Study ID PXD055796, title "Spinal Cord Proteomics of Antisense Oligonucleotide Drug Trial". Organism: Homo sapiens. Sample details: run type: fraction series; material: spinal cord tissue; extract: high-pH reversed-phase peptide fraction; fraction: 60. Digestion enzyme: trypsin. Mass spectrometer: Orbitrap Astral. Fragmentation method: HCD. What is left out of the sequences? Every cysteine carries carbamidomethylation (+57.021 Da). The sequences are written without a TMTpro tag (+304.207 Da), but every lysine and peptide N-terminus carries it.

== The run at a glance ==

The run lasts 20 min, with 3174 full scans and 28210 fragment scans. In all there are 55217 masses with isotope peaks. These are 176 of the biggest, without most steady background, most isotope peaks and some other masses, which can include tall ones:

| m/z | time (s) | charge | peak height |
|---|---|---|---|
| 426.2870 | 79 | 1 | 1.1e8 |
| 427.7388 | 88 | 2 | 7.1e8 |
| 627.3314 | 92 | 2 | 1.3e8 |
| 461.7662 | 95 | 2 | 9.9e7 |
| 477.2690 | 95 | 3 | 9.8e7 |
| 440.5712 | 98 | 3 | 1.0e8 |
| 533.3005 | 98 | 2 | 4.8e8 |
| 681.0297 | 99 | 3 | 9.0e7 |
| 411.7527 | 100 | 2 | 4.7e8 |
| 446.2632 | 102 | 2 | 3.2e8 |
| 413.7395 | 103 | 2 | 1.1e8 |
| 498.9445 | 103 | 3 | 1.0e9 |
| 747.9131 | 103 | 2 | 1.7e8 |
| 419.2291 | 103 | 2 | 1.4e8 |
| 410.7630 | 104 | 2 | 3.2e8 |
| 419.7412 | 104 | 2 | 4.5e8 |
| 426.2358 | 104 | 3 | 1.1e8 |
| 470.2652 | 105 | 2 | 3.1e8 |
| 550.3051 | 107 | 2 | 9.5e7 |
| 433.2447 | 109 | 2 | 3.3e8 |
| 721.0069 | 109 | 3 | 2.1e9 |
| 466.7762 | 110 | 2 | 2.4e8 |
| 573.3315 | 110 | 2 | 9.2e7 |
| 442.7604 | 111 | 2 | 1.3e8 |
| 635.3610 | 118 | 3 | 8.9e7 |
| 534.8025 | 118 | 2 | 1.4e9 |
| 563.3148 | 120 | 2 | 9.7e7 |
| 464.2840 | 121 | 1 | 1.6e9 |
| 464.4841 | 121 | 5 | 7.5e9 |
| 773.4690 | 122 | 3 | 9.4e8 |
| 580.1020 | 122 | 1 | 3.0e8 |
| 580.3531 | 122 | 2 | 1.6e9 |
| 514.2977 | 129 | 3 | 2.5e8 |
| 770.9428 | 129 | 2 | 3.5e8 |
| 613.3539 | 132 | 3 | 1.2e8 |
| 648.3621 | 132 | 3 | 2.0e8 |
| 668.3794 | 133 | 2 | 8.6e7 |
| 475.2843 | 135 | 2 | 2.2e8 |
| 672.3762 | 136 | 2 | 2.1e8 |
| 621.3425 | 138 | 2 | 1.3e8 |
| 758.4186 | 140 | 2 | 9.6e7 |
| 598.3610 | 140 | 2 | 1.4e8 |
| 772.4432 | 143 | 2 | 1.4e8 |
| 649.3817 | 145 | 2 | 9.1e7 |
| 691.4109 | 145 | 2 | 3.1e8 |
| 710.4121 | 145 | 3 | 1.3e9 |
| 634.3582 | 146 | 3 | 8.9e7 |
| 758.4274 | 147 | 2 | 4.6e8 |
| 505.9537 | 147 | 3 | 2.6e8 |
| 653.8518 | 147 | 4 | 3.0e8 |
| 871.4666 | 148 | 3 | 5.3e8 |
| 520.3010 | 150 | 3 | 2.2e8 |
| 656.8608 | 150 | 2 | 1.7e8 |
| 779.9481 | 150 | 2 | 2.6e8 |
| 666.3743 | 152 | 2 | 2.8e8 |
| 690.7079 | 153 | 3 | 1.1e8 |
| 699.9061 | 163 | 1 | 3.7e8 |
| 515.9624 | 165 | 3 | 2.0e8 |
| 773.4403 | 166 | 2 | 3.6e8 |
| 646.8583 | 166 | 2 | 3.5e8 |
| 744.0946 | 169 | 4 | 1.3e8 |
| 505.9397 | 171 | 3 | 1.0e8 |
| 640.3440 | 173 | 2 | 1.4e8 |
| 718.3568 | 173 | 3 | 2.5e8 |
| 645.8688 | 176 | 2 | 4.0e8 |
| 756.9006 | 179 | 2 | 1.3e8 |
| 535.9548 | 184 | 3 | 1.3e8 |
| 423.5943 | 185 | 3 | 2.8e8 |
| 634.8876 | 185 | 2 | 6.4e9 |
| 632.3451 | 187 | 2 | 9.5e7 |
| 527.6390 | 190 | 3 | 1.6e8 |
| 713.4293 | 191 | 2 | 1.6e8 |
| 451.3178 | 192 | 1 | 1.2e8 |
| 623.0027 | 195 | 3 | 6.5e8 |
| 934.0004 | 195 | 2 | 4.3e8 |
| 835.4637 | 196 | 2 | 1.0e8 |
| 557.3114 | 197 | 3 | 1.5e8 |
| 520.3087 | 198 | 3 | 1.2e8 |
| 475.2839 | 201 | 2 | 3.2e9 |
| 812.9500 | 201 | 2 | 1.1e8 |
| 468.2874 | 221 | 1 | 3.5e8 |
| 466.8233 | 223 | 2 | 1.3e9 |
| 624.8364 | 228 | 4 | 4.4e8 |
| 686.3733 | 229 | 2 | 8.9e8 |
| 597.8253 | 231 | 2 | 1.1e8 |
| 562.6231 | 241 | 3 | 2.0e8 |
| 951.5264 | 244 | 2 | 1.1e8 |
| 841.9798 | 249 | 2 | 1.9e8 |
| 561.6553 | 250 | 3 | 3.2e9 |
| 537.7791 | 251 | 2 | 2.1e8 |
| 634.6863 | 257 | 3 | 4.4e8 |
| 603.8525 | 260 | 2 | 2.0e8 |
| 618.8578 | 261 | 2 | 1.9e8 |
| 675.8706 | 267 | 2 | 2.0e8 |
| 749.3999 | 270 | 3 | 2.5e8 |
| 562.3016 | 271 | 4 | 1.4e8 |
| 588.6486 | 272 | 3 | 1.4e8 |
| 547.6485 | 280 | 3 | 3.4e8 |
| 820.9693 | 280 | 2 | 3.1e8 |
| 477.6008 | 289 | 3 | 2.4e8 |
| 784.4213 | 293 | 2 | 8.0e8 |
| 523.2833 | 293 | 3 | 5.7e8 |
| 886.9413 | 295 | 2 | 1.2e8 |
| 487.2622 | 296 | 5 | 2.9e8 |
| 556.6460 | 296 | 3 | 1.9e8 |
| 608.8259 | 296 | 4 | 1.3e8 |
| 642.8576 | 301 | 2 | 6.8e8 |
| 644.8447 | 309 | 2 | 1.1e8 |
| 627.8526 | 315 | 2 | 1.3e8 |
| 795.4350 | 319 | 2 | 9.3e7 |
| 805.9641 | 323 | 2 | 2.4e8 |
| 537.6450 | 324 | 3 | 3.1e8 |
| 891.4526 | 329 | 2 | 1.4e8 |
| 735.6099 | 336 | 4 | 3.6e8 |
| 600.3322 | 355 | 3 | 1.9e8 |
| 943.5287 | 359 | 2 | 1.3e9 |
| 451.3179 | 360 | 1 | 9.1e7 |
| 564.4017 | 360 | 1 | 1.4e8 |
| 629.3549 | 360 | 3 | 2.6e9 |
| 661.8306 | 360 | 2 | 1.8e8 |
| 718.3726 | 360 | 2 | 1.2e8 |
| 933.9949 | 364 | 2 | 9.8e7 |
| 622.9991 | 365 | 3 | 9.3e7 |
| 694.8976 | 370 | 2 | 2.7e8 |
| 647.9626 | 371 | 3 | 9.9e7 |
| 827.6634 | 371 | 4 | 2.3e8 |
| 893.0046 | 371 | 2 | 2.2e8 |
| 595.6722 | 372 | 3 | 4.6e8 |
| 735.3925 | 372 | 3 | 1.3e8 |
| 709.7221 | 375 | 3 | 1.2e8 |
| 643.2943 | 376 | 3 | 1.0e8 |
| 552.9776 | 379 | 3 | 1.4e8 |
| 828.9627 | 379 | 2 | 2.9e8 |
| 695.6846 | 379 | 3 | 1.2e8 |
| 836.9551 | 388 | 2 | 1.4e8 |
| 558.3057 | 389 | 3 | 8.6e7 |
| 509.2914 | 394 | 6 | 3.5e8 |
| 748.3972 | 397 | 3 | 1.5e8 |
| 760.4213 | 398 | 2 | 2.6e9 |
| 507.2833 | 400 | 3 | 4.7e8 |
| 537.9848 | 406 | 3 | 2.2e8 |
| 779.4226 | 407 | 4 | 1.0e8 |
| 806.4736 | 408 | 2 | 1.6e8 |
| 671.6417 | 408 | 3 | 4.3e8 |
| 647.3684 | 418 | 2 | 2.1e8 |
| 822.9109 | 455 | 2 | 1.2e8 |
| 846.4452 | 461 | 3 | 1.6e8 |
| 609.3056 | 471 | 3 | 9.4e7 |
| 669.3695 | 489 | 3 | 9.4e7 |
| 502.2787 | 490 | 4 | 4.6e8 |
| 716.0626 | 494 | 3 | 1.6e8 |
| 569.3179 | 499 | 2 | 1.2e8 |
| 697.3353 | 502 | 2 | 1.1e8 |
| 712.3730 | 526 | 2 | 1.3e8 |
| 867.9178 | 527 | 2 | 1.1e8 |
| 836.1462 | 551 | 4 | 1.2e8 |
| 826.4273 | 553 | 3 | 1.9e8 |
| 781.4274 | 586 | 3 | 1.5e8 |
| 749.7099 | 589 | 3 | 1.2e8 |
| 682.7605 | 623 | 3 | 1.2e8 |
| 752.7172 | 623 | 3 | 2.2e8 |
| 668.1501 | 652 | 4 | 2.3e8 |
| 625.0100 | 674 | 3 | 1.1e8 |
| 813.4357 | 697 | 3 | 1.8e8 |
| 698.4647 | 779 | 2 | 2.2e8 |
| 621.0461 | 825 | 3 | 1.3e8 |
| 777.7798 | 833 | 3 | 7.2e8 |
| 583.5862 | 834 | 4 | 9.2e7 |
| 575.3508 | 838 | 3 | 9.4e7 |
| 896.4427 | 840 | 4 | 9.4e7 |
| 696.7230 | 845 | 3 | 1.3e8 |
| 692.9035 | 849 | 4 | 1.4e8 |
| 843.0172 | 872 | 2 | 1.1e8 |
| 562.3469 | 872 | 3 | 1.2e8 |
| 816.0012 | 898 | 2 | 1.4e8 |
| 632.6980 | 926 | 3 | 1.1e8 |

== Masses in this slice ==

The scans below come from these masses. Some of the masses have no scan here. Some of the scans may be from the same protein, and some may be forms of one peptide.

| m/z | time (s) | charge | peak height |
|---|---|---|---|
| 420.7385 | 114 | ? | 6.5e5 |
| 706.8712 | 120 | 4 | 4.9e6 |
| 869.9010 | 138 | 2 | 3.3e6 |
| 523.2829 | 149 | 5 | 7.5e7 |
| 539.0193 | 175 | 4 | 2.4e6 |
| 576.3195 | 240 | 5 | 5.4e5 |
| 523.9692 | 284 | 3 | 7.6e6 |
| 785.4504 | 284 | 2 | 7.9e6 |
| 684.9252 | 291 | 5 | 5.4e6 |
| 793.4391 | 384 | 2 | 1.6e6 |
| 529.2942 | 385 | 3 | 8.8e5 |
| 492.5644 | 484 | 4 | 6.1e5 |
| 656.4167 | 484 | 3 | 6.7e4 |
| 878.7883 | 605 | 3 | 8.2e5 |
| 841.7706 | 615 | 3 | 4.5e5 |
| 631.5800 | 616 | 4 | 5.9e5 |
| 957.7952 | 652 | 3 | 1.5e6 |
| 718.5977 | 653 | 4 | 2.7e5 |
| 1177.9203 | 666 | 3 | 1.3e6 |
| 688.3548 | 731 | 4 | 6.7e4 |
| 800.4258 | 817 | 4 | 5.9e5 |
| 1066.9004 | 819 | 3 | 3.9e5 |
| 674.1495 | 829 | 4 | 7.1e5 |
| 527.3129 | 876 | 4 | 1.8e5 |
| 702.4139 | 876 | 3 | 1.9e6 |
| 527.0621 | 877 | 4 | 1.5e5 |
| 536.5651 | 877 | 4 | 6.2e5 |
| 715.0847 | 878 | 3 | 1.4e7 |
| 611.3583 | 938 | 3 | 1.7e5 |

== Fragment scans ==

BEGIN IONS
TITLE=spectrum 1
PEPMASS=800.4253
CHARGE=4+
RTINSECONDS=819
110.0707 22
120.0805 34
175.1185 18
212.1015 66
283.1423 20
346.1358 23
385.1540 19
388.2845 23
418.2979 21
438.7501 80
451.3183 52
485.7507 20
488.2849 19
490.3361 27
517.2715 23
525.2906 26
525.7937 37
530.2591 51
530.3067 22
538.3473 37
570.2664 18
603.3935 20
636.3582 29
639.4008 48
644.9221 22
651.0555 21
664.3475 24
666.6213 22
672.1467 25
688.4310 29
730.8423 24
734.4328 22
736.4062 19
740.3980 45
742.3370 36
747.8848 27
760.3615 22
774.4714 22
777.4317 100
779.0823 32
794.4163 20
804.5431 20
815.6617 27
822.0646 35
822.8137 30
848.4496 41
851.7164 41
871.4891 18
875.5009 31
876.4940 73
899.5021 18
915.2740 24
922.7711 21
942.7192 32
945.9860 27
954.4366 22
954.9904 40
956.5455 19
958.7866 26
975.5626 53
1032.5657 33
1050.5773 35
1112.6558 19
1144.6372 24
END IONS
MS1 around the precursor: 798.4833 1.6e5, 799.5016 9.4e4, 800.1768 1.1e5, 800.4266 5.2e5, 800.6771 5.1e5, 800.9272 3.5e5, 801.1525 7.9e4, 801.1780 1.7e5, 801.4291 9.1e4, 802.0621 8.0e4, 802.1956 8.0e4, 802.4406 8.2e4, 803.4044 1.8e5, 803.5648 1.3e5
Ion assignments: 451.3183 is y1 +K; 538.3473 is y2 +S; 639.4008 is y3 +T; 1050.5773 is y7; 525.7937 is y7(2+); 747.8848 is y11(2+); 954.9904 is y15(2+); 664.3475 is b3 +ETE; 777.4317 is b4 +L; 876.4940 is b5 +V; 975.5626 is b6 +V; 1032.5657 is y7-H2O; 517.2715 is y7-NH3(2+); 945.9860 is y15-H2O(2+); 636.3582 is a3; 283.1423 is int PNA; 530.2591 is int PGIFD; 120.0805 is imm. F
Best hit: ETELVVVDTPGIFDTEVPNAETSK
Conf.: 0.90
Protein: GTPase IMAP family member 4 (GIMAP4, Q9NUV9)

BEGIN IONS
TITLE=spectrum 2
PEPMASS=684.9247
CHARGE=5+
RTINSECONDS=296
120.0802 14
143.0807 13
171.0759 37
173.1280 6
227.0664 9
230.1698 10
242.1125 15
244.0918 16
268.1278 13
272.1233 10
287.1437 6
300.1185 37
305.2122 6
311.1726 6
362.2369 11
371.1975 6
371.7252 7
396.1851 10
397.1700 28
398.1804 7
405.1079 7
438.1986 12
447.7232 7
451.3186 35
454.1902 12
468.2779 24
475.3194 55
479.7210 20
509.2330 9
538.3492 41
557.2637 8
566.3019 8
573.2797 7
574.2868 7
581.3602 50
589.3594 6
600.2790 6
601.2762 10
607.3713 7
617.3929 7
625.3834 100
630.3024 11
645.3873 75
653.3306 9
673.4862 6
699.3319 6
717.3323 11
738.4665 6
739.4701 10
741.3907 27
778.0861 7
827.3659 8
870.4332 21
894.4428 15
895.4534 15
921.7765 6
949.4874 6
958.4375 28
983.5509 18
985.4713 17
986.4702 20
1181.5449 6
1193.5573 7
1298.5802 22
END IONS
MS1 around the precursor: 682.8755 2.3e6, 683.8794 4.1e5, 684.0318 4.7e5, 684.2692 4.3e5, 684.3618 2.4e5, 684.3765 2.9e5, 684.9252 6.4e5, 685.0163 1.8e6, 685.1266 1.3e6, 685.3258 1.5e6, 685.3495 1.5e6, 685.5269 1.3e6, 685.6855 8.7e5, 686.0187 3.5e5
Ion assignments: nothing assigned
Best hit: no reliable match

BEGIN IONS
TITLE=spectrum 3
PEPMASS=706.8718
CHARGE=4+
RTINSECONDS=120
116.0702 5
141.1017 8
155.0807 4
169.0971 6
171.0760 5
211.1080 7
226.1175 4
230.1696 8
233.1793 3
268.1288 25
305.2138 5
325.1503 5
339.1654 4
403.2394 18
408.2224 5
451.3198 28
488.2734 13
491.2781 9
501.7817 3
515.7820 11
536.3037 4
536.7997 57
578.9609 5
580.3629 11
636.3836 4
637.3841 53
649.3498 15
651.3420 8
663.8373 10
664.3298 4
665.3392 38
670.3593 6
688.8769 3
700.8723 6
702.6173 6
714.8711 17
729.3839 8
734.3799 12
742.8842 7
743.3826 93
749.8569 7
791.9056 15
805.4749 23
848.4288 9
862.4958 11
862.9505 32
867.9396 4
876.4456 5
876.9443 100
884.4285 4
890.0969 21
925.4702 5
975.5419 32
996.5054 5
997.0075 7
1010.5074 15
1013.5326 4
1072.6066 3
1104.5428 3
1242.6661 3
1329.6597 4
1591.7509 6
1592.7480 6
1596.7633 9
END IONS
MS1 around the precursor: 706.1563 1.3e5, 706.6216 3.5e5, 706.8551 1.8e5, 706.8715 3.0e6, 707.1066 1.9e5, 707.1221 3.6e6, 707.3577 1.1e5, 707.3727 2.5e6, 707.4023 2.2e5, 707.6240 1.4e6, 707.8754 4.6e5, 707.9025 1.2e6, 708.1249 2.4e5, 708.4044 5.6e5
Ion assignments: 451.3198 is y1 +K; 580.3629 is y2 +E; 637.3841 is y3 +G; 805.4749 is y5 +PA; 403.2394 is y5(2+); 862.4958 is y6 +G; 975.5419 is y7 +P(+15.99); 488.2734 is y7(2+); 1072.6066 is y8 +P; 536.7997 is y8(2+); 1242.6661 is y10 +P(+15.99)G; 670.3593 is y11(2+) +P; 491.2781 is b2 +GE; 649.3498 is b4 +TG; 515.7820 is b8(2+); 1329.6597 is b11 +P(+15.99)GE; 665.3392 is b11(2+); 714.8711 is b12(2+) +V; 743.3826 is b13(2+) +G; 791.9056 is b14(2+) +P; 848.4288 is b15(2+) +P(+15.99); 876.9443 is b16(2+) +G; 925.4702 is b17(2+) +P; 1010.5074 is b19(2+) +P(+15.99)G; 1013.5326 is b8-NH3; 734.3799 is b13-H2O(2+); 867.9396 is b16-H2O(2+); 702.6173 is prec-NH3(4+); 141.1017 is int PA-CO; 155.0807 is int GP; 169.0971 is int PA; 171.0760 is int P(+15.99)G; 211.1080 is int PP(+15.99); 226.1175 is int GPA; 268.1288 is int GPP(+15.99); 325.1503 is int GPP(+15.99)G; 339.1654 is int P(+15.99)GPA; 305.2138 is tag ion
Best hit: GETGPAGRP(+15.99)GEVGPP(+15.99)GPP(+15.99)GPAGEK
Conf.: 0.70
Runners-up: another sequence or form (0.30)
Protein: Collagen alpha-1(I) chain (COL1A1, P02452), if the peptide is right

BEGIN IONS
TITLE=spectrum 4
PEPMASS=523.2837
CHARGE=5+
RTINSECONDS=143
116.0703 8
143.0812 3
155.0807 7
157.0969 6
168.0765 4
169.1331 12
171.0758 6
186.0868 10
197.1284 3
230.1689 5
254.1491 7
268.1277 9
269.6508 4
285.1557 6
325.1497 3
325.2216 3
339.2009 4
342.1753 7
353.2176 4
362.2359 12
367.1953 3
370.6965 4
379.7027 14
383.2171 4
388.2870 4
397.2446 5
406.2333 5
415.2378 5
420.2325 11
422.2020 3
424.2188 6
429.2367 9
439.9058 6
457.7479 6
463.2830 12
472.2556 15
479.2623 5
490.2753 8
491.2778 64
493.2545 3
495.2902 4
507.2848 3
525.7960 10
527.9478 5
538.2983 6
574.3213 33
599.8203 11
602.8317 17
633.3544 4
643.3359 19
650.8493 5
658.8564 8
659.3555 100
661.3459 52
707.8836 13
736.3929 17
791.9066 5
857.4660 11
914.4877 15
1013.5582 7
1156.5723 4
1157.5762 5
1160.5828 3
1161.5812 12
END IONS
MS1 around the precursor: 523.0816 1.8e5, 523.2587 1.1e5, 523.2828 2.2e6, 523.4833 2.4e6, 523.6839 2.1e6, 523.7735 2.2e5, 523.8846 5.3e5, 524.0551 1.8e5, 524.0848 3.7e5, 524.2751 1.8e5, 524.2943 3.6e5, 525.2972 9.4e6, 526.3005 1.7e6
Ion assignments: 397.2446 is y4(2+); 490.2753 is y6(2+) +GE; 525.7960 is y7(2+) +A; 574.3213 is y8(2+) +P; 383.2171 is y8(3+); 602.8317 is y9(2+) +G; 659.3555 is y10(2+) +P(+15.99); 439.9058 is y10(3+); 707.8836 is y11(2+) +P; 472.2556 is y11(3+); 736.3929 is y12(2+) +G; 362.2359 is b1 +G; 491.2778 is b2 +E; 661.3459 is b4 +P(+15.99)G; 857.4660 is b6 +PV; 914.4877 is b7 +G; 1013.5582 is b8 +V; 650.8493 is y10-NH3(2+); 791.9066 is y13-NH3(2+); 643.3359 is b4-H2O; 463.2830 is a2; 633.3544 is a4; 143.0812 is int P(+15.99)G-CO; 155.0807 is int GP; 157.0969 is int VG; 169.1331 is int PV-CO; 171.0758 is int P(+15.99)G; 186.0868 is int QG; 197.1284 is int PV; 254.1491 is int GPV; 268.1277 is int P(+15.99)GP; 285.1557 is int GVQ; 325.1497 is int GPP(+15.99)G; 342.1753 is int GVQG; 353.2176 is int PVGV; 367.1953 is int P(+15.99)GPV; 424.2188 is int P(+15.99)GPVG; 538.2983 is int PVGVQG
Best hit: GEP(+15.99)GPVGVQGPP(+15.99)GPAGEEGKR
Conf.: 0.75
Runners-up: another sequence or form (0.25)
Protein: Collagen alpha-1(I) chain (COL1A1, P02452), if the peptide is right

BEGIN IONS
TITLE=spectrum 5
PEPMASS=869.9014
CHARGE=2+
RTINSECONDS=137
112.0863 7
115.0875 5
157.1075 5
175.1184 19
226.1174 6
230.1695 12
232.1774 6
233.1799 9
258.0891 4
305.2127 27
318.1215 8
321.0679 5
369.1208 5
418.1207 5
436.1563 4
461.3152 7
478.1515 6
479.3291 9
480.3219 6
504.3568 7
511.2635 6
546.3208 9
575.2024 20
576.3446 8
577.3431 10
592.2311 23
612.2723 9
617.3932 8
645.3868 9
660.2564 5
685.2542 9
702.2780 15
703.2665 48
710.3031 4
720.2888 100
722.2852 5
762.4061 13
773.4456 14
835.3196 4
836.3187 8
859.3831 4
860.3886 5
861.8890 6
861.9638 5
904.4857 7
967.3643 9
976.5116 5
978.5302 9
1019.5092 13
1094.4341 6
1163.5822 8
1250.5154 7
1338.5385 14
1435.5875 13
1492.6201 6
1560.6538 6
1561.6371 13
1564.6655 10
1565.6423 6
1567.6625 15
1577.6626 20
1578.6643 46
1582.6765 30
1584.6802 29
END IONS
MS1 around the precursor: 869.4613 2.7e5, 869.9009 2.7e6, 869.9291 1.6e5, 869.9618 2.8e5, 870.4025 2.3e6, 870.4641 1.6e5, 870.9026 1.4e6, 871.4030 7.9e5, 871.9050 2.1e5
Ion assignments: 175.1184 is y1 +R; 592.2311 is y4 +PCC; 720.2888 is y5 +Q; 835.3196 is y6 +D; 1250.5154 is y10; 546.3208 is b3 +PSG; 645.3868 is b4 +V; 773.4456 is b5 +Q; 904.4857 is b6 +M; 1019.5092 is b7 +D; 1564.6655 is b11; 157.1075 is y1-H2O; 318.1215 is y2-NH3; 478.1515 is y3-NH3; 575.2024 is y4-NH3; 703.2665 is y5-NH3; 617.3932 is a4; 418.1207 is int PCC; 112.0863 is imm. R-NH3; 305.2127 is tag ion
Best hit: PSGVQMDQPCCR
Conf.: 0.90

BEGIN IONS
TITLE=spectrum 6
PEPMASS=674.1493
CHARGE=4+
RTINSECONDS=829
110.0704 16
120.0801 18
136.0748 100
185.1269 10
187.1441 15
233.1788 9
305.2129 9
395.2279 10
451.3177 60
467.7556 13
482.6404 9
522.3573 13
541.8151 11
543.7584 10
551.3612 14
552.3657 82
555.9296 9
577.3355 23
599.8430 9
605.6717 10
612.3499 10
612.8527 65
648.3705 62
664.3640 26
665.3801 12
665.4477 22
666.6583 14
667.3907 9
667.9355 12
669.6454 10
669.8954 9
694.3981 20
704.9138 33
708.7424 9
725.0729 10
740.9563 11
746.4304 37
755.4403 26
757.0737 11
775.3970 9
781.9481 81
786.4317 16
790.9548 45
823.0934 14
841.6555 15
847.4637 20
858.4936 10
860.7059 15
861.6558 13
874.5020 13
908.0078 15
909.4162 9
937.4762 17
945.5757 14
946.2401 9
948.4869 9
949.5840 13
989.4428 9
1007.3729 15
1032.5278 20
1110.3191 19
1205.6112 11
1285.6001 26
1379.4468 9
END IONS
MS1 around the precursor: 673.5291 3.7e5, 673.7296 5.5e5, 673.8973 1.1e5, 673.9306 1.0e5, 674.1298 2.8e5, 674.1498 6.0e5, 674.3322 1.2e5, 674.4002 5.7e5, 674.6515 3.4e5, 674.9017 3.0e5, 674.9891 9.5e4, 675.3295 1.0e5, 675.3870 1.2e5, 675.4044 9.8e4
Ion assignments: 451.3177 is y1 +K; 552.3657 is y2 +T; 665.4477 is y3 +L; 541.8151 is b9(2+); 577.3355 is b10(2+) +A; 612.8527 is b11(2+) +A; 648.3705 is b12(2+) +A; 704.9138 is b13(2+) +I; 755.4403 is b14(2+) +T; 790.9548 is b15(2+) +A; 908.0078 is b17(2+) +YA; 746.4304 is b14-H2O(2+); 781.9481 is b15-H2O(2+); 669.6454 is prec-H2O(4+); 669.8954 is prec-NH3(4+); 185.1269 is int AI; 110.0704 is imm. H; 136.0748 is imm. Y; 305.2129 is tag ion
Best hit: ASAGLLGAHAAAITAYALTLTK
Conf.: 0.99
Protein: Complement C4-A (C4A, P0C0L4) (or a close relative)

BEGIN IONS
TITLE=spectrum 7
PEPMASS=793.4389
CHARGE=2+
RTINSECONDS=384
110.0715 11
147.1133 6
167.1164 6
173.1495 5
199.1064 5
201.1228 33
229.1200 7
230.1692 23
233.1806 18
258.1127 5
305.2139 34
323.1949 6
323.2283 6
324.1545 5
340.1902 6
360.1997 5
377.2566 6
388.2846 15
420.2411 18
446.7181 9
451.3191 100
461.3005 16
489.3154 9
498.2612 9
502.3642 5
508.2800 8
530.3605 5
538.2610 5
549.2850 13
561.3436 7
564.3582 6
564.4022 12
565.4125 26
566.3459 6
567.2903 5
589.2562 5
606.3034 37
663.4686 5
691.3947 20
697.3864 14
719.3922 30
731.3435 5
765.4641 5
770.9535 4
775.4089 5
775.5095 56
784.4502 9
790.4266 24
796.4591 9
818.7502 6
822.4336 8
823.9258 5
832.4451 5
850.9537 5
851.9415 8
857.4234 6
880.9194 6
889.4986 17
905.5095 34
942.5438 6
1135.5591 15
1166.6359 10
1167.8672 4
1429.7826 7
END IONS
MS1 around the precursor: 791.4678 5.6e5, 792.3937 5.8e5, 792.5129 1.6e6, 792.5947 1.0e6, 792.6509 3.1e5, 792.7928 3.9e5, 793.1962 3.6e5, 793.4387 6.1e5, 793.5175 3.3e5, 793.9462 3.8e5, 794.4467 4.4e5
Ion assignments: 451.3191 is y1 +K; 566.3459 is y2 +D; 697.3864 is y3 +M; 796.4591 is y4 +V; 1166.6359 is y8; 420.2411 is b1 +D; 549.2850 is b2 +E; 606.3034 is b3 +G; 719.3922 is b4 +L; 790.4266 is b5 +A; 889.4986 is b6 +V; 1135.5591 is b8 +MD; 691.3947 is a4; 305.2139 is tag ion
Best hit: DEGLAVMDK
Conf.: 0.99
Protein: Aspartyl/asparaginyl beta-hydroxylase (ASPH, Q12797)

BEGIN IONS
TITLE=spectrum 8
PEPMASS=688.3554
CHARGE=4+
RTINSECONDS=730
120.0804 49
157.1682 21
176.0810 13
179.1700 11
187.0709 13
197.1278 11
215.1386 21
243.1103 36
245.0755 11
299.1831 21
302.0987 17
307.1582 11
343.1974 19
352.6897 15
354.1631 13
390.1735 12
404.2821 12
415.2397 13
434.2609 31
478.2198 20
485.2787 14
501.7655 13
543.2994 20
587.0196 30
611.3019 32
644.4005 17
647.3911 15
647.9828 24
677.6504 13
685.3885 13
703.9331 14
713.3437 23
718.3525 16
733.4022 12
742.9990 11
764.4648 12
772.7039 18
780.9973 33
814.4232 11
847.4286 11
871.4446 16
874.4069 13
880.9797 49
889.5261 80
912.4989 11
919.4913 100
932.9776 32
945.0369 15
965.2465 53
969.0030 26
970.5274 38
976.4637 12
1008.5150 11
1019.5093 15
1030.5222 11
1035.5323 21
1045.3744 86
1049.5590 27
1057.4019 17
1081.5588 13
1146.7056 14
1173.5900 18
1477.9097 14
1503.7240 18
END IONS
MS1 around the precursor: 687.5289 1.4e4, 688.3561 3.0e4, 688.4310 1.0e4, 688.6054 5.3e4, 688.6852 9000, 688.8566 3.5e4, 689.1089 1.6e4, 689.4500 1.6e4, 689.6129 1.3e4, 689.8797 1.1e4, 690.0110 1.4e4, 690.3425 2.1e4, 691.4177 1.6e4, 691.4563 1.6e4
Ion assignments: 685.3885 is y3 +SM(+15.99)K; 343.1974 is y3(2+); 814.4232 is y4 +E; 871.4446 is y5 +G; 970.5274 is y6 +V; 434.2609 is b1 +E; 733.4022 is b4 +LGE; 1081.5588 is y7-H2O; 120.0804 is imm. F
Best hit: ELGEDSTFGNALIEVGESM(+15.99)K
Conf.: 0.90
Protein: Endophilin-A3 (SH3GL3, Q99963)

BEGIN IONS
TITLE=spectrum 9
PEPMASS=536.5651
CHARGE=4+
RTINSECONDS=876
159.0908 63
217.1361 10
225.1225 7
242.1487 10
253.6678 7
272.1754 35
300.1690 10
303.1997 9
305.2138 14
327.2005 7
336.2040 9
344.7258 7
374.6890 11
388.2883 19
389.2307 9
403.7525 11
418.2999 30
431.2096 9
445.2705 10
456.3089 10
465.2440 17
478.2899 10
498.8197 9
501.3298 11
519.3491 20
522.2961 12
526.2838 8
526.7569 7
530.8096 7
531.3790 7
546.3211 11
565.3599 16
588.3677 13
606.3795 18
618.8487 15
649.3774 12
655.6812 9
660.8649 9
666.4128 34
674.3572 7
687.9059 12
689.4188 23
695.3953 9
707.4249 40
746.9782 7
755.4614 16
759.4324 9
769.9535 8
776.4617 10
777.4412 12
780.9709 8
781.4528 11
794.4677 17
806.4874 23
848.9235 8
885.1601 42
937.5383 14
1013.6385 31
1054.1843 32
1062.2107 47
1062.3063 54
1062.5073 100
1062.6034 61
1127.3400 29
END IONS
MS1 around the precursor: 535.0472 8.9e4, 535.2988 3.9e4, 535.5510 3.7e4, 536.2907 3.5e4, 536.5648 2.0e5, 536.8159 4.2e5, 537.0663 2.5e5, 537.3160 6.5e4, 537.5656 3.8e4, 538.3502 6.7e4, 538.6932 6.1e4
Ion assignments: 565.3599 is y2 +NK; 666.4128 is y3 +T; 794.4677 is y4 +Q; 418.2999 is b1 +L; 519.3491 is b2 +T; 606.3795 is b3 +S; 707.4249 is b4 +T; 806.4874 is b5 +V; 937.5383 is b6 +M; 649.3774 is y3-NH3; 776.4617 is y4-H2O; 777.4412 is y4-NH3; 389.2307 is y4-NH3(2+); 445.2705 is y5-H2O(2+); 660.8649 is y8-NH3(2+); 501.3298 is b2-H2O; 588.3677 is b3-H2O; 689.4188 is b4-H2O; 431.2096 is int MLW; 159.0908 is imm. W; 305.2138 is tag ion
Best hit: LTSTVMLWLQTNK
Conf.: 0.99
Protein: F-actin-capping protein subunit beta (CAPZB, P47756)

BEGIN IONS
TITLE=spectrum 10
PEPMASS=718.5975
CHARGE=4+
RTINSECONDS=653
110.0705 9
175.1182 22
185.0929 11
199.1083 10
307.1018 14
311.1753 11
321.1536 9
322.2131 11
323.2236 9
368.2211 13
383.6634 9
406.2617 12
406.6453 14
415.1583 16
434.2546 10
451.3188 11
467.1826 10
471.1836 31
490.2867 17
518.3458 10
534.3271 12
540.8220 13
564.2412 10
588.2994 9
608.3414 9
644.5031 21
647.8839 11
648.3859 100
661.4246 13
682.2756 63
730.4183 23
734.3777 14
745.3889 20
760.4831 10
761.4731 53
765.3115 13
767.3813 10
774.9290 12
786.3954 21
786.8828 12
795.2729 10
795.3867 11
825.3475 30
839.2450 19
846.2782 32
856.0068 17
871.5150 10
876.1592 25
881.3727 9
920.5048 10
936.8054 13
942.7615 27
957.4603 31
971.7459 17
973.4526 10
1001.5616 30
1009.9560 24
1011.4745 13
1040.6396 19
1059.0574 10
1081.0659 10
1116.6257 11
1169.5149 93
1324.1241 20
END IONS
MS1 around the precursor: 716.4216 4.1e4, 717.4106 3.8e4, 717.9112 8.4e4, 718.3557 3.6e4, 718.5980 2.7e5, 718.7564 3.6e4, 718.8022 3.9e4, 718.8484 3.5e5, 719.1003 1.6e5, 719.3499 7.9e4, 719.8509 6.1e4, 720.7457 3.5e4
Ion assignments: 175.1182 is y1 +R; 957.4603 is y8; 1169.5149 is y10 +PD; 406.2617 is b1 +T; 648.3859 is b3 +LE; 761.4731 is b4 +I; 1116.6257 is b8; 767.3813 is y6-H2O; 471.1836 is int PGNSD
Best hit: TLEIPGNSDPNM(+15.99)IPDGDFNSYVR
Conf.: 0.90
Protein: Complement C4-A (C4A, P0C0L4) (or a close relative)

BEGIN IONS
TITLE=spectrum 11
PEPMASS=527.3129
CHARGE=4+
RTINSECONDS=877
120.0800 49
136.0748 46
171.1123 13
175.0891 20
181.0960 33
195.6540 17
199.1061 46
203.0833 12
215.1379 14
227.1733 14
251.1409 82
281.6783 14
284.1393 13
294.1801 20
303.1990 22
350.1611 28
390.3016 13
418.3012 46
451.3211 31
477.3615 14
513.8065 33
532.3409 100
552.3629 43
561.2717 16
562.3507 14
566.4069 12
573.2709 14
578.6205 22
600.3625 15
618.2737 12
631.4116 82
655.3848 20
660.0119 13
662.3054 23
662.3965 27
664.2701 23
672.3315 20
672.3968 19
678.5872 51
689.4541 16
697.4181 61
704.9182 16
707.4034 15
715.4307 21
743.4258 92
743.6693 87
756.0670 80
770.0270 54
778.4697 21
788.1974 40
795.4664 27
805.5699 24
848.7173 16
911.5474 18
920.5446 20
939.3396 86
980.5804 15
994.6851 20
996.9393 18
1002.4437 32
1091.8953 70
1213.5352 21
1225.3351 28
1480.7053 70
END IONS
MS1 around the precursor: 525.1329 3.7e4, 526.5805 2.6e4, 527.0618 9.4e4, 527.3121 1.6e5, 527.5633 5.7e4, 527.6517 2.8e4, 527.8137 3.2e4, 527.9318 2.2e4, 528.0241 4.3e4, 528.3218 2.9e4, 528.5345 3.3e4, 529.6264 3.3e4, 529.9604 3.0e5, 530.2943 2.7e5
Ion assignments: 451.3211 is y1 +K; 552.3629 is y2 +T; 715.4307 is y3 +Y; 513.8065 is y6(2+) +PTI; 418.3012 is b1 +I; 532.3409 is b2 +N; 631.4116 is b3 +V; 778.4697 is b4 +F; 697.4181 is y3-H2O; 911.5474 is y5-H2O; 655.3848 is y9-H2O(2+); 390.3016 is a1; 120.0800 is imm. F; 136.0748 is imm. Y
Best hit: INVFMAVPTIYTK selected as M+1
Conf.: 0.99
Protein: Malonate--CoA ligase ACSF3, mitochondrial (ACSF3, Q4G176)

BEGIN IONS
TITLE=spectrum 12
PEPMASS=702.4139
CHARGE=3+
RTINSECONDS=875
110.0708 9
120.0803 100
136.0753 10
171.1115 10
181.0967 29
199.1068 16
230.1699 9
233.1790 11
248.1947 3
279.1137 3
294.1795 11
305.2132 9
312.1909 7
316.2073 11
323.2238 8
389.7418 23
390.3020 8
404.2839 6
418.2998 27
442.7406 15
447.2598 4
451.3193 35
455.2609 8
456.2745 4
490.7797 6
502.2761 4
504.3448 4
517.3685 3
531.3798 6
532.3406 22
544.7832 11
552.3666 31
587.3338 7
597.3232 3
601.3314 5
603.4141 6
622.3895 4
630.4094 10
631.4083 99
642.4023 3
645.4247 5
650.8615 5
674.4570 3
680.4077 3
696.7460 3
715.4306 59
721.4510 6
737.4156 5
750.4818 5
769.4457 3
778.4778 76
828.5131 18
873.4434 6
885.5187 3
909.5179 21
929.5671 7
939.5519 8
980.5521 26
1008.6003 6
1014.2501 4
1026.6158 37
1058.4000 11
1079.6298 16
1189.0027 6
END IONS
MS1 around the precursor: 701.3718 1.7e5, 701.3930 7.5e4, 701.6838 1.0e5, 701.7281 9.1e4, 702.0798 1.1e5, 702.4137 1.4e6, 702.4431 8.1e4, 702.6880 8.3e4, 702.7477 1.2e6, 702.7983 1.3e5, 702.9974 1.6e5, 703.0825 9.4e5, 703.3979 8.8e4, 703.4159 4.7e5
Ion assignments: 451.3193 is y1 +K; 552.3666 is y2 +T; 715.4306 is y3 +Y; 828.5131 is y4 +I; 929.5671 is y5 +T; 1026.6158 is y6 +P; 418.2998 is b1 +I; 532.3406 is b2 +N; 631.4083 is b3 +V; 778.4778 is b4 +F; 909.5179 is b5 +M; 980.5521 is b6 +A; 1079.6298 is b7 +V; 456.2745 is y5-H2O(2+); 1008.6003 is y6-H2O; 390.3020 is a1; 504.3448 is a2; 603.4141 is a3; 750.4818 is a4; 696.7460 is prec-NH3(3+); 171.1115 is int AV; 181.0967 is int PT-H2O; 199.1068 is int PT; 279.1137 is int FM; 294.1795 is int PTI-H2O; 312.1909 is int PTI; 120.0803 is imm. F; 136.0753 is imm. Y; 305.2132 is tag ion
Best hit: INVFMAVPTIYTK
Conf.: 0.99
Protein: Malonate--CoA ligase ACSF3, mitochondrial (ACSF3, Q4G176)

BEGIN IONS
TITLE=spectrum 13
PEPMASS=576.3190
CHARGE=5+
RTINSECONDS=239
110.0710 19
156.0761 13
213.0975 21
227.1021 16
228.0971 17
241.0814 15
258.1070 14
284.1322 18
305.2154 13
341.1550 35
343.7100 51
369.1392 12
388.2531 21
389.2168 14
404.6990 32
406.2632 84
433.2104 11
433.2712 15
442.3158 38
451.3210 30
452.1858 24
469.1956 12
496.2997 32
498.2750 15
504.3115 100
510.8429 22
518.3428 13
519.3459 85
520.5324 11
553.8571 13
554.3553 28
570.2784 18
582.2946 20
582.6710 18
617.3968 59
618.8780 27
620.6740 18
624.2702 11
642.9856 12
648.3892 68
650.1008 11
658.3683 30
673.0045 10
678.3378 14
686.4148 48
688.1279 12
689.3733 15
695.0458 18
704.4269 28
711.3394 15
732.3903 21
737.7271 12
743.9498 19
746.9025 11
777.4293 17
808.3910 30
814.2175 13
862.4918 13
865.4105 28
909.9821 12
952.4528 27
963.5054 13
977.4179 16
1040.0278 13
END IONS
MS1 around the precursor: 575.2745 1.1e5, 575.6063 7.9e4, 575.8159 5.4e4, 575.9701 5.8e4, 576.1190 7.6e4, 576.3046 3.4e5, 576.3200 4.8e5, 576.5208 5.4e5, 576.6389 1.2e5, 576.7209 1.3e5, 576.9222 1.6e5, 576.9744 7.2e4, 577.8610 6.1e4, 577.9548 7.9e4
Ion assignments: 451.3210 is y1 +K; 442.3158 is y2(2+) +K; 510.8429 is y3(2+) +H; 554.3553 is y4(2+) +S; 618.8780 is y5(2+) +E; 743.9498 is y7(2+) +HL; 496.2997 is y7(3+); 620.6740 is y10(3+) +DEE; 658.3683 is y11(3+) +L; 406.2632 is b1 +T; 519.3459 is b2 +I; 648.3892 is b3 +E; 777.4293 is b4 +E; 110.0710 is imm. H; 305.2154 is tag ion
Best hit: TIEEQLDEEHLESHKK
Conf.: 0.99
Protein: PALM2-AKAP2 fusion protein (PALM2AKAP2, Q9Y2D5)

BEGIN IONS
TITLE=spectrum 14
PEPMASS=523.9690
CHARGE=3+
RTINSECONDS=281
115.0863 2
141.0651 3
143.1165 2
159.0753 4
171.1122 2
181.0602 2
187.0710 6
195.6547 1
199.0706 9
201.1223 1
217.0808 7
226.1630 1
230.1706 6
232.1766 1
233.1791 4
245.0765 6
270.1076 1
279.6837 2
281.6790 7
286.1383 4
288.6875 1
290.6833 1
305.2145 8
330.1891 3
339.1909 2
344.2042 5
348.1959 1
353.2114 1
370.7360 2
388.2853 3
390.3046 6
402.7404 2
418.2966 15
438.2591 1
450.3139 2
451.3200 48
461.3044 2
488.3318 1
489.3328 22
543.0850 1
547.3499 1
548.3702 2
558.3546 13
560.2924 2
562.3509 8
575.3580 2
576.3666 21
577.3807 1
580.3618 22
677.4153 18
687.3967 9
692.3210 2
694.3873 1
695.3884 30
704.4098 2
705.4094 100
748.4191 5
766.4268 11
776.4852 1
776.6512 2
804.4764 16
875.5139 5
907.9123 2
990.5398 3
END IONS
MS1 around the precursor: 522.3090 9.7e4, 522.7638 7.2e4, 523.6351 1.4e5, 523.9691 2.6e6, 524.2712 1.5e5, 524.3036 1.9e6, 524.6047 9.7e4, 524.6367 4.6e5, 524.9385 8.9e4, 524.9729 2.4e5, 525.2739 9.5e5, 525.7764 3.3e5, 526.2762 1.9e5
Ion assignments: 451.3200 is y1 +K; 226.1630 is y1(2+); 580.3618 is y2 +E; 290.6833 is y2(2+); 695.3884 is y3 +D; 348.1959 is y3(2+); 766.4268 is y4 +A; 418.2966 is b1 +I; 489.3328 is b2 +A; 576.3666 is b3 +S; 705.4094 is b4 +E; 804.4764 is b5 +V; 875.5139 is b6 +A; 990.5398 is b7 +D; 562.3509 is y2-H2O; 281.6790 is y2-H2O(2+); 339.1909 is y3-H2O(2+); 748.4191 is y4-H2O; 558.3546 is b3-H2O; 687.3967 is b4-H2O; 390.3046 is a1; 548.3702 is a3; 677.4153 is a4; 776.4852 is a5; 141.0651 is int AS-H2O; 143.1165 is int VA-CO; 159.0753 is int AS; 171.1122 is int VA; 187.0710 is int AD; 199.0706 is int SE-H2O; 217.0808 is int SE; 245.0765 is int DE; 286.1383 is int VAD; 305.2145 is tag ion
Best hit: IASEVADEK
Conf.: 0.99
Protein: Glycerol-3-phosphate dehydrogenase [NAD(+)], cytoplasmic (GPD1, P21695)

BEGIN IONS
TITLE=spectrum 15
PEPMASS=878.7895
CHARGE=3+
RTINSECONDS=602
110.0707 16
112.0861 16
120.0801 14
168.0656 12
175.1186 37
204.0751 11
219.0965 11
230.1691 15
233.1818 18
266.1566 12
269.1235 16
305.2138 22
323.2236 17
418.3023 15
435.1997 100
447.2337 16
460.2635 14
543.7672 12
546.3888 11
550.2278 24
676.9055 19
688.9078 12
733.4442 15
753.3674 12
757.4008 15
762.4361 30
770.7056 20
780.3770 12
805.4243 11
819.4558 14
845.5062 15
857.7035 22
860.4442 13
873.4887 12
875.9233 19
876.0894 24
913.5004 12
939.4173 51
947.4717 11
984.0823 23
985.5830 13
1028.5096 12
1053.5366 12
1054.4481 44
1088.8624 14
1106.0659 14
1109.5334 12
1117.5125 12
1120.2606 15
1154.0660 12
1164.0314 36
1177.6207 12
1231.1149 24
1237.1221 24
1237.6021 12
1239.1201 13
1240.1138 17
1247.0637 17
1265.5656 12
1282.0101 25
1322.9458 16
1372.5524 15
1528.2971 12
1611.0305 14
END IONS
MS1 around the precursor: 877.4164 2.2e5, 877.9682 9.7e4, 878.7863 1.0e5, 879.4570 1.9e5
Ion assignments: 175.1186 is y1 +R; 435.1997 is y3 +ME; 550.2278 is y4 +D; 939.4173 is y7 +EFL; 1054.4481 is y8 +D; 418.3023 is b1 +I; 762.4361 is b5; 819.4558 is b6 +G; 676.9055 is b8(2+) +TK; 733.4442 is b9(2+) +L; 1028.5096 is y15-NH3(2+); 112.0861 is imm. R-NH3; 120.0801 is imm. F; 305.2138 is tag ion
Best hit: ISGAEGTKLDDEFLDMER
Conf.: 0.99
Protein: Endophilin-A3 (SH3GL3, Q99963)

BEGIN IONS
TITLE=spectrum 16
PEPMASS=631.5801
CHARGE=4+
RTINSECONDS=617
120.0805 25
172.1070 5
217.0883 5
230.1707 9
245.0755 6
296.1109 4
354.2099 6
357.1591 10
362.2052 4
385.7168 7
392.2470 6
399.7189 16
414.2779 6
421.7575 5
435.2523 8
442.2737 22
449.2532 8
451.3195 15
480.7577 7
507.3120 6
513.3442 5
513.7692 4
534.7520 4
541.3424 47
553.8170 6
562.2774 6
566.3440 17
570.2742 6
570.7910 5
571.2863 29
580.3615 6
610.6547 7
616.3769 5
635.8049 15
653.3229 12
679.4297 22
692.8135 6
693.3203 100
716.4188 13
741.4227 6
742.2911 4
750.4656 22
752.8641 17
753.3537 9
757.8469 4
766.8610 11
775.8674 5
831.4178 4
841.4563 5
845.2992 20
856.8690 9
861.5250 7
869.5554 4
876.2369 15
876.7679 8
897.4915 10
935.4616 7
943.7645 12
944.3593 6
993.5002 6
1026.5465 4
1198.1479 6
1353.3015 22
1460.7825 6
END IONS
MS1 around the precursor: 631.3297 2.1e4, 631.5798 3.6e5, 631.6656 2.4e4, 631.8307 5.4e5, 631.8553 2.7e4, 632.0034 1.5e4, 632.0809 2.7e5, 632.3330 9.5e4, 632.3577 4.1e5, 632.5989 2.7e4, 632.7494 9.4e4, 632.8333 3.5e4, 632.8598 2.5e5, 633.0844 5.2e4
Ion assignments: 451.3195 is y1 +K; 566.3440 is y2 +D; 679.4297 is y3 +L; 750.4656 is y4 +A; 442.2737 is b1 +H; 541.3424 is b2 +V; 399.7189 is b4(2+) +PC; 897.4915 is b5 +V; 449.2532 is b5(2+); 1026.5465 is b6 +E; 513.7692 is b6(2+); 571.2863 is b7(2+) +D; 635.8049 is b8(2+) +E; 693.3203 is b9(2+) +D; 766.8610 is b10(2+) +F; 562.2774 is b7-H2O(2+); 757.8469 is b10-H2O(2+); 414.2779 is a1; 513.3442 is a2; 245.0755 is int ED; 357.1591 is int VPC; 120.0805 is imm. F
Best hit: HVPCVEDEDFIQALDK
Conf.: 0.99
Protein: Regulator of nonsense transcripts 2 (UPF2, Q9HAU5)

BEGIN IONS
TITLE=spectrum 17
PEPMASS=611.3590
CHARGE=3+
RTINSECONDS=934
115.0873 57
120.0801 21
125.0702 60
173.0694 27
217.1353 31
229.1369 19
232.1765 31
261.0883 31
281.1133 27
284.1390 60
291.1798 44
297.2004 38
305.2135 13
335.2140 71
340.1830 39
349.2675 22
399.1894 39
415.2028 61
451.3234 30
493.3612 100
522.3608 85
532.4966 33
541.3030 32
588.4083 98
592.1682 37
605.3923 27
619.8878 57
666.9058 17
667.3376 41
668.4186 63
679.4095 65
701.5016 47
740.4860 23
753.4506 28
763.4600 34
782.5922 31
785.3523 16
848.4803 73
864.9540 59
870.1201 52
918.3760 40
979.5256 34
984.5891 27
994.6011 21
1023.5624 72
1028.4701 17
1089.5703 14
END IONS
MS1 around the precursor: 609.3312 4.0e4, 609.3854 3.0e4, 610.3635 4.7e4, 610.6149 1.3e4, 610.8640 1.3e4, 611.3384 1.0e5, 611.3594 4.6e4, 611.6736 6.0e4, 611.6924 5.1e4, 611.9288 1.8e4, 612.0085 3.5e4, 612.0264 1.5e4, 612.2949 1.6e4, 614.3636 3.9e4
Ion assignments: 451.3234 is y1 +K; 522.3608 is y2 +A; 335.2140 is y3(2+) +F; 984.5891 is y6 +MIA; 588.4083 is b3 +LGL; 848.4803 is b5 +ME; 979.5256 is b6 +M; 120.0801 is imm. F; 305.2135 is tag ion
Best hit: LGLMEMIAFAK
Conf.: 0.95
Protein: Glycerol-3-phosphate dehydrogenase [NAD(+)], cytoplasmic (GPD1, P21695)

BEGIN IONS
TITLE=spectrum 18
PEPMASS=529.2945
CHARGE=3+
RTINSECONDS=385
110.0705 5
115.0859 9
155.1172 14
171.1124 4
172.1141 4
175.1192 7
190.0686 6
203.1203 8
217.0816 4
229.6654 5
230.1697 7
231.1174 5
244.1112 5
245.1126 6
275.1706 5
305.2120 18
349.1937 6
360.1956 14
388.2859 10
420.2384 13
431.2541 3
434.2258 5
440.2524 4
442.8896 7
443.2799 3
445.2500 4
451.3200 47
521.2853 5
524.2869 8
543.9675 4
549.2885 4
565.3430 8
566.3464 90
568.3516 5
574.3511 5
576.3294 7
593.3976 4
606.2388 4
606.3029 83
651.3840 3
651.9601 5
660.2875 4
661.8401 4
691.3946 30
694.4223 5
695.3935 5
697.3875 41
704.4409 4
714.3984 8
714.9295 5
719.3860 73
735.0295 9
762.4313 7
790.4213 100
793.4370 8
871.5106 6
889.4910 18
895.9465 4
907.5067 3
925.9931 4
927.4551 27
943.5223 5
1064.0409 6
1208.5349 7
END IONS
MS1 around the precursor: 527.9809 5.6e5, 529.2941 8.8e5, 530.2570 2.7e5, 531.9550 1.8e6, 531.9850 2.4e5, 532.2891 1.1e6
Same neutral mass as scan 7, at another charge and at about the same time. Shared peaks include scan 7's b2, b3, b4, b5, b6, y1, y2 and y3.
Ion assignments: 451.3200 is y1 +K; 566.3464 is y2 +D; 697.3875 is y3 +M; 349.1937 is y3(2+); 420.2384 is b1 +D; 549.2885 is b2 +E; 606.3029 is b3 +G; 719.3860 is b4 +L; 790.4213 is b5 +A; 889.4910 is b6 +V; 521.2853 is a2; 691.3946 is a4; 762.4313 is a5; 793.4370 is prec(2+); 171.1124 is int GL; 203.1203 is int VM-CO; 231.1174 is int VM; 305.2120 is tag ion
Best hit: DEGLAVMDK
Conf.: 0.99
Protein: Aspartyl/asparaginyl beta-hydroxylase (ASPH, Q12797)

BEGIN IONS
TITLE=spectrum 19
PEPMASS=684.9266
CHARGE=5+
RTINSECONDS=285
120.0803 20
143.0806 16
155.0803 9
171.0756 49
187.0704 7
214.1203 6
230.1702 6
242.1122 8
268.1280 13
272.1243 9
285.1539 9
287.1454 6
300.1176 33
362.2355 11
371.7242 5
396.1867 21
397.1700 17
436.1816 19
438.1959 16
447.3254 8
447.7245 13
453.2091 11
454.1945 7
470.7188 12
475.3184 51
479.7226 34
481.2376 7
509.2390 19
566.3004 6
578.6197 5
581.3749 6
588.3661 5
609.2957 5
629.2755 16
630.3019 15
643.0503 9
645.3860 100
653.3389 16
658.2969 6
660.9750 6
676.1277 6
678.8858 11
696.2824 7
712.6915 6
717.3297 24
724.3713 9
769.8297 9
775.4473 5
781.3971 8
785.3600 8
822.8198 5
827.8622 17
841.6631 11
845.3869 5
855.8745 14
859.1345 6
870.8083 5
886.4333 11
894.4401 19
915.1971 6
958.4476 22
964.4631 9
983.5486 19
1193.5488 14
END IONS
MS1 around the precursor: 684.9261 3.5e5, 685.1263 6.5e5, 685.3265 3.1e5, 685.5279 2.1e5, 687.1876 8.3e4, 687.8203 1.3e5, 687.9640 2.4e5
Ion assignments: 287.1454 is y5(2+); 630.3019 is y6 +G; 717.3297 is y7 +S; 845.3869 is y9 +GA; 958.4476 is y10 +P(+15.99); 479.7226 is y10(2+); 629.2755 is y13(2+) +P(+15.99)GE; 855.8745 is y18(2+); 362.2355 is b1 +G; 475.3184 is b2 +L; 588.3661 is b3 +P(+15.99); 645.3860 is b4 +G; 983.5486 is b8; 566.3004 is y6-CH4SO; 653.3389 is y7-CH4SO; 724.3713 is y8-CH4SO; 781.3971 is y9-CH4SO; 894.4401 is y10-CH4SO; 447.7245 is y10-CH4SO(2+); 470.7188 is y10-H2O(2+); 1193.5488 is y13-CH4SO; 769.8297 is y16-H2O(2+); 447.3254 is a2; 143.0806 is int P(+15.99)G-CO; 155.0803 is int GP; 171.0756 is int P(+15.99)G; 187.0704 is int GE; 242.1122 is int P(+15.99)GA; 268.1280 is int P(+15.99)GP; 300.1176 is int P(+15.99)GE; 396.1867 is int P(+15.99)GPQ; 397.1700 is int PP(+15.99)GE; 438.1959 is int P(+15.99)GPP(+15.99)G; 453.2091 is int P(+15.99)GPQG; 120.0803 is imm. F
Best hit: GLP(+15.99)GPP(+15.99)GAP(+15.99)GPQGFQGPP(+15.99)GEP(+15.99)GEP(+15.99)GASGPM(+15.99)GPR
Conf.: 0.35
Runners-up: another sequence or form (0.65)
Protein: Collagen alpha-1(I) chain (COL1A1, P02452), if the peptide is right

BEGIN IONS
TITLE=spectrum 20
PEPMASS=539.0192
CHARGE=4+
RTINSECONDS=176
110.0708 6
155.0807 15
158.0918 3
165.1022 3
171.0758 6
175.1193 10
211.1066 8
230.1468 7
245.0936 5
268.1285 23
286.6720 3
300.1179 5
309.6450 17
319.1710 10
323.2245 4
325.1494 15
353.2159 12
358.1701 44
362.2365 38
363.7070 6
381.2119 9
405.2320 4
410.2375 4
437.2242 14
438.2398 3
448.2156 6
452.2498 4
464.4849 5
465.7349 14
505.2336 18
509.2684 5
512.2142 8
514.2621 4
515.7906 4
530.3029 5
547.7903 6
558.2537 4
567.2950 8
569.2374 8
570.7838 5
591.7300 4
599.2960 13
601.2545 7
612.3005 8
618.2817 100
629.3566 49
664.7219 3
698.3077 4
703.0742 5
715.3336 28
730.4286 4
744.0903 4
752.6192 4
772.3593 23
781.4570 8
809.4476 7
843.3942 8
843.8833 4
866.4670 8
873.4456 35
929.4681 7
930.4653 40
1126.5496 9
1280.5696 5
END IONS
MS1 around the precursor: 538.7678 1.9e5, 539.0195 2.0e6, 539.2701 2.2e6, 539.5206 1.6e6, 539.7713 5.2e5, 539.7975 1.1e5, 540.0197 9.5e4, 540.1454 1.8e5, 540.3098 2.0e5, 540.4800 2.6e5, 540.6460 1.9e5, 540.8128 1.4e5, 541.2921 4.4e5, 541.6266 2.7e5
Ion assignments: 175.1193 is y1 +R; 319.1710 is y3 +SG; 448.2156 is y4 +E; 505.2336 is y5 +G; 618.2817 is y6 +P(+15.99); 309.6450 is y6(2+); 715.3336 is y7 +P; 358.1701 is y7(2+); 772.3593 is y8 +G; 843.3942 is y9 +A; 1126.5496 is y12 +P(+15.99)GL; 612.3005 is y13(2+) +P; 362.2365 is b1 +G; 629.3566 is b4 +PP(+15.99)G; 873.4456 is b6 +PM(+15.99); 930.4653 is b7 +G; 158.0918 is y1-NH3; 601.2545 is y6-NH3; 698.3077 is y7-NH3; 809.4476 is b6-CH4SO; 866.4670 is b7-CH4SO; 155.0807 is int GP; 171.0758 is int P(+15.99)G; 211.1066 is int PP(+15.99); 245.0936 is int PM(+15.99); 268.1285 is int PP(+15.99)G; 300.1179 is int P(+15.99)GE; 325.1494 is int GPP(+15.99)G; 381.2119 is int PP(+15.99)GL; 452.2498 is int PP(+15.99)GLA; 509.2684 is int PP(+15.99)GLAG; 512.2142 is int PP(+15.99)GPM(+15.99); 569.2374 is int PP(+15.99)GPM(+15.99)G
Best hit: GPP(+15.99)GPM(+15.99)GPP(+15.99)GLAGPP(+15.99)GESGR
Conf.: 0.70
Runners-up: another sequence or form (0.30)
Protein: Collagen alpha-1(I) chain (COL1A1, P02452), if the peptide is right

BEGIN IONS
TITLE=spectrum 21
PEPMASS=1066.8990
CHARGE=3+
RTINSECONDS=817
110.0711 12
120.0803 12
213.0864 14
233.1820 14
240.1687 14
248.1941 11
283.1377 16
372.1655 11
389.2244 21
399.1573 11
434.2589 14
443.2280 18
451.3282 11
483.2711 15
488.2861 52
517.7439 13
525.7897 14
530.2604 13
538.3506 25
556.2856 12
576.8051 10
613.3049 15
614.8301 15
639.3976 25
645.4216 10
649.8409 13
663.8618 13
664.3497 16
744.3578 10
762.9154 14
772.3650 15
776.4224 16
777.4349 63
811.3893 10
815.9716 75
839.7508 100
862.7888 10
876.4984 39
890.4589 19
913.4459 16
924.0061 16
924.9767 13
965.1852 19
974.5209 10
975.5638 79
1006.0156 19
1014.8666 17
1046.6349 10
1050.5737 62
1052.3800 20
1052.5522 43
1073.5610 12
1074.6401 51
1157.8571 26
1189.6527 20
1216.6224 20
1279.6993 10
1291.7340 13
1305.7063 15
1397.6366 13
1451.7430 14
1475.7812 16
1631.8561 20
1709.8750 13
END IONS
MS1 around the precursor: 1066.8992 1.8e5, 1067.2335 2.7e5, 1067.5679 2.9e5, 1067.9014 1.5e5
Same neutral mass as scan 1, at another charge and at about the same time. Recurring here: that scan's b4, b5, b6, y1, y2, y3, y7 and y7(2+).
Ion assignments: 451.3282 is y1 +K; 538.3506 is y2 +S; 639.3976 is y3 +T; 1050.5737 is y7; 525.7897 is y7(2+); 434.2589 is b1 +E; 664.3497 is b3 +TE; 777.4349 is b4 +L; 876.4984 is b5 +V; 975.5638 is b6 +V; 1074.6401 is b7 +V; 1189.6527 is b8 +D; 1046.6349 is a7; 283.1377 is int PNA; 530.2604 is int PGIFD; 120.0803 is imm. F
Best hit: ETELVVVDTPGIFDTEVPNAETSK
Conf.: 0.90
Protein: GTPase IMAP family member 4 (GIMAP4, Q9NUV9)

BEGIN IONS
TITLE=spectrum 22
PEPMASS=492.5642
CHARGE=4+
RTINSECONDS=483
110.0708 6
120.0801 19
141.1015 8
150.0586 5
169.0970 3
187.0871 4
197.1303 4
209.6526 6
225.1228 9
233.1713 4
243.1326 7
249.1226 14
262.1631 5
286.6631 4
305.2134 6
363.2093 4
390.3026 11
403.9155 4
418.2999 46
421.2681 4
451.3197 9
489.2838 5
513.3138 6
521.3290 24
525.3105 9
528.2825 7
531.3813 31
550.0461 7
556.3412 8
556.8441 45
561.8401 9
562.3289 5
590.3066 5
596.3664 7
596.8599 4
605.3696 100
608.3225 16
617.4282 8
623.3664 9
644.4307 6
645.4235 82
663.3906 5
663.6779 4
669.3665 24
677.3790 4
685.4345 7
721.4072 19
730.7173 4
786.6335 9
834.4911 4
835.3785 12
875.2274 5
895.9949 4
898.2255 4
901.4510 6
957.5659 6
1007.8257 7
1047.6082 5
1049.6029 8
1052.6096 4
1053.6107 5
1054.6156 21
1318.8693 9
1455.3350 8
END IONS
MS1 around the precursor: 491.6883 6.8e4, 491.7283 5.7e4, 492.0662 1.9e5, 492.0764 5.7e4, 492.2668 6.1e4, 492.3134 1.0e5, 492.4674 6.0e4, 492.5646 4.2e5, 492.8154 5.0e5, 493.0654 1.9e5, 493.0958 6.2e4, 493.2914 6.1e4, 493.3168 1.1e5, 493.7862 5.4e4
Ion assignments: 451.3197 is y1 +K; 685.4345 is y3 +PH; 421.2681 is y4(2+) +R; 521.3290 is y6(2+) +SL; 556.8441 is y7(2+) +A; 605.3696 is y8(2+) +P; 403.9155 is y8(3+); 418.2999 is b1 +L; 531.3813 is b2 +L; 645.4235 is b3 +N; 596.3664 is y8-H2O(2+); 596.8599 is y8-NH3(2+); 390.3026 is a1; 617.4282 is a3; 141.1015 is int PA-CO; 169.0970 is int PA; 525.3105 is int PASLR; 110.0708 is imm. H; 305.2134 is tag ion
Best hit: LLNLPASLRPHK
Conf.: 0.99
Protein: Trafficking protein particle complex subunit 9 (TRAPPC9, Q96Q05)

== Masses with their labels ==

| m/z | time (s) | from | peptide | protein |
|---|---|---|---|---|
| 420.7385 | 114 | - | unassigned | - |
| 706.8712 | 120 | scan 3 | GETGPAGRP(+15.99)GEVGPP(+15.99)GPP(+15.99)GPAGEK (uncertain) | COL1A1, if the peptide is right |
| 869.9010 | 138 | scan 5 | PSGVQMDQPCCR | - |
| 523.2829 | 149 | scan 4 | GEP(+15.99)GPVGVQGPP(+15.99)GPAGEEGKR (uncertain) | COL1A1, if the peptide is right |
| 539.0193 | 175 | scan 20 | GPP(+15.99)GPM(+15.99)GPP(+15.99)GLAGPP(+15.99)GESGR (uncertain) | COL1A1, if the peptide is right |
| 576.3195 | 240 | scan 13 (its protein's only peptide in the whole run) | TIEEQLDEEHLESHKK | PALM2AKAP2 (rests on one peptide) |
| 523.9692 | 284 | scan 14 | IASEVADEK | GPD1 |
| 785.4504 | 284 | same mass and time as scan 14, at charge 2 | IASEVADEK | GPD1 |
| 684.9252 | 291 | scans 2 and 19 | GLP(+15.99)GPP(+15.99)GAP(+15.99)GPQGFQGPP(+15.99)GEP(+15.99)GEP(+15.99)GASGPM(+15.99)GPR (only a guess) | COL1A1, if the peptide is right |
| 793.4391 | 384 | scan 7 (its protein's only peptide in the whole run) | DEGLAVMDK | ASPH (rests on one peptide) |
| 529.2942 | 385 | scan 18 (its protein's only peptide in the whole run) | DEGLAVMDK | ASPH (rests on one peptide) |
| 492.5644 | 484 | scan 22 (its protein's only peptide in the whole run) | LLNLPASLRPHK | TRAPPC9 (rests on one peptide) |
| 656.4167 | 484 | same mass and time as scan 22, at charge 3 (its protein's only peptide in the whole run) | LLNLPASLRPHK | TRAPPC9 (rests on one peptide) |
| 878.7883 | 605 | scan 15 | ISGAEGTKLDDEFLDMER | SH3GL3 |
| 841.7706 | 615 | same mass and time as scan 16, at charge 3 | HVPCVEDEDFIQALDK | UPF2 |
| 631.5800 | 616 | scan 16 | HVPCVEDEDFIQALDK | UPF2 |
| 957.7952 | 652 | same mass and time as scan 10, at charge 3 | TLEIPGNSDPNM(+15.99)IPDGDFNSYVR | C4A (or a close relative) |
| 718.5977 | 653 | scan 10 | TLEIPGNSDPNM(+15.99)IPDGDFNSYVR | C4A (or a close relative) |
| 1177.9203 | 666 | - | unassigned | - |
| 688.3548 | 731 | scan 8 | ELGEDSTFGNALIEVGESM(+15.99)K | SH3GL3 |
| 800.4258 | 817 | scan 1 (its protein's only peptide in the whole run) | ETELVVVDTPGIFDTEVPNAETSK | GIMAP4 (rests on one peptide) |
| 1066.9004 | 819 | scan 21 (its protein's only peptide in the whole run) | ETELVVVDTPGIFDTEVPNAETSK | GIMAP4 (rests on one peptide) |
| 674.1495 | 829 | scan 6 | ASAGLLGAHAAAITAYALTLTK | C4A (or a close relative) |
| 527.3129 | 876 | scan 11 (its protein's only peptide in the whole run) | INVFMAVPTIYTK selected as M+1 | ACSF3 (rests on one peptide) |
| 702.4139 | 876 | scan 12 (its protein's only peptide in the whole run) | INVFMAVPTIYTK | ACSF3 (rests on one peptide) |
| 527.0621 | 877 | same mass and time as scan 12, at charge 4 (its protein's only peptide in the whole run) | INVFMAVPTIYTK | ACSF3 (rests on one peptide) |
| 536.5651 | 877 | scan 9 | LTSTVMLWLQTNK | CAPZB |
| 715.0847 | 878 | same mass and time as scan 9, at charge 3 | LTSTVMLWLQTNK | CAPZB |
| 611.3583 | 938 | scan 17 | LGLMEMIAFAK | GPD1 |

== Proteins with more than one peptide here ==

- Scans 6 and 10: 2 peptides of Complement C4-A (C4A, P0C0L4). These scans cover residues 957-979 and 1183-1204 of its 1744 residues. Each could also come from a close relative.
- Scans 8 and 15: 2 peptides of Endophilin-A3 (SH3GL3, Q99963). These scans cover residues 21-38 and 103-122 of its 347 residues.
- Scans 14 and 17: 2 peptides of Glycerol-3-phosphate dehydrogenase [NAD(+)], cytoplasmic (GPD1, P21695). These scans cover residues 152-160 and 230-240 of its 349 residues.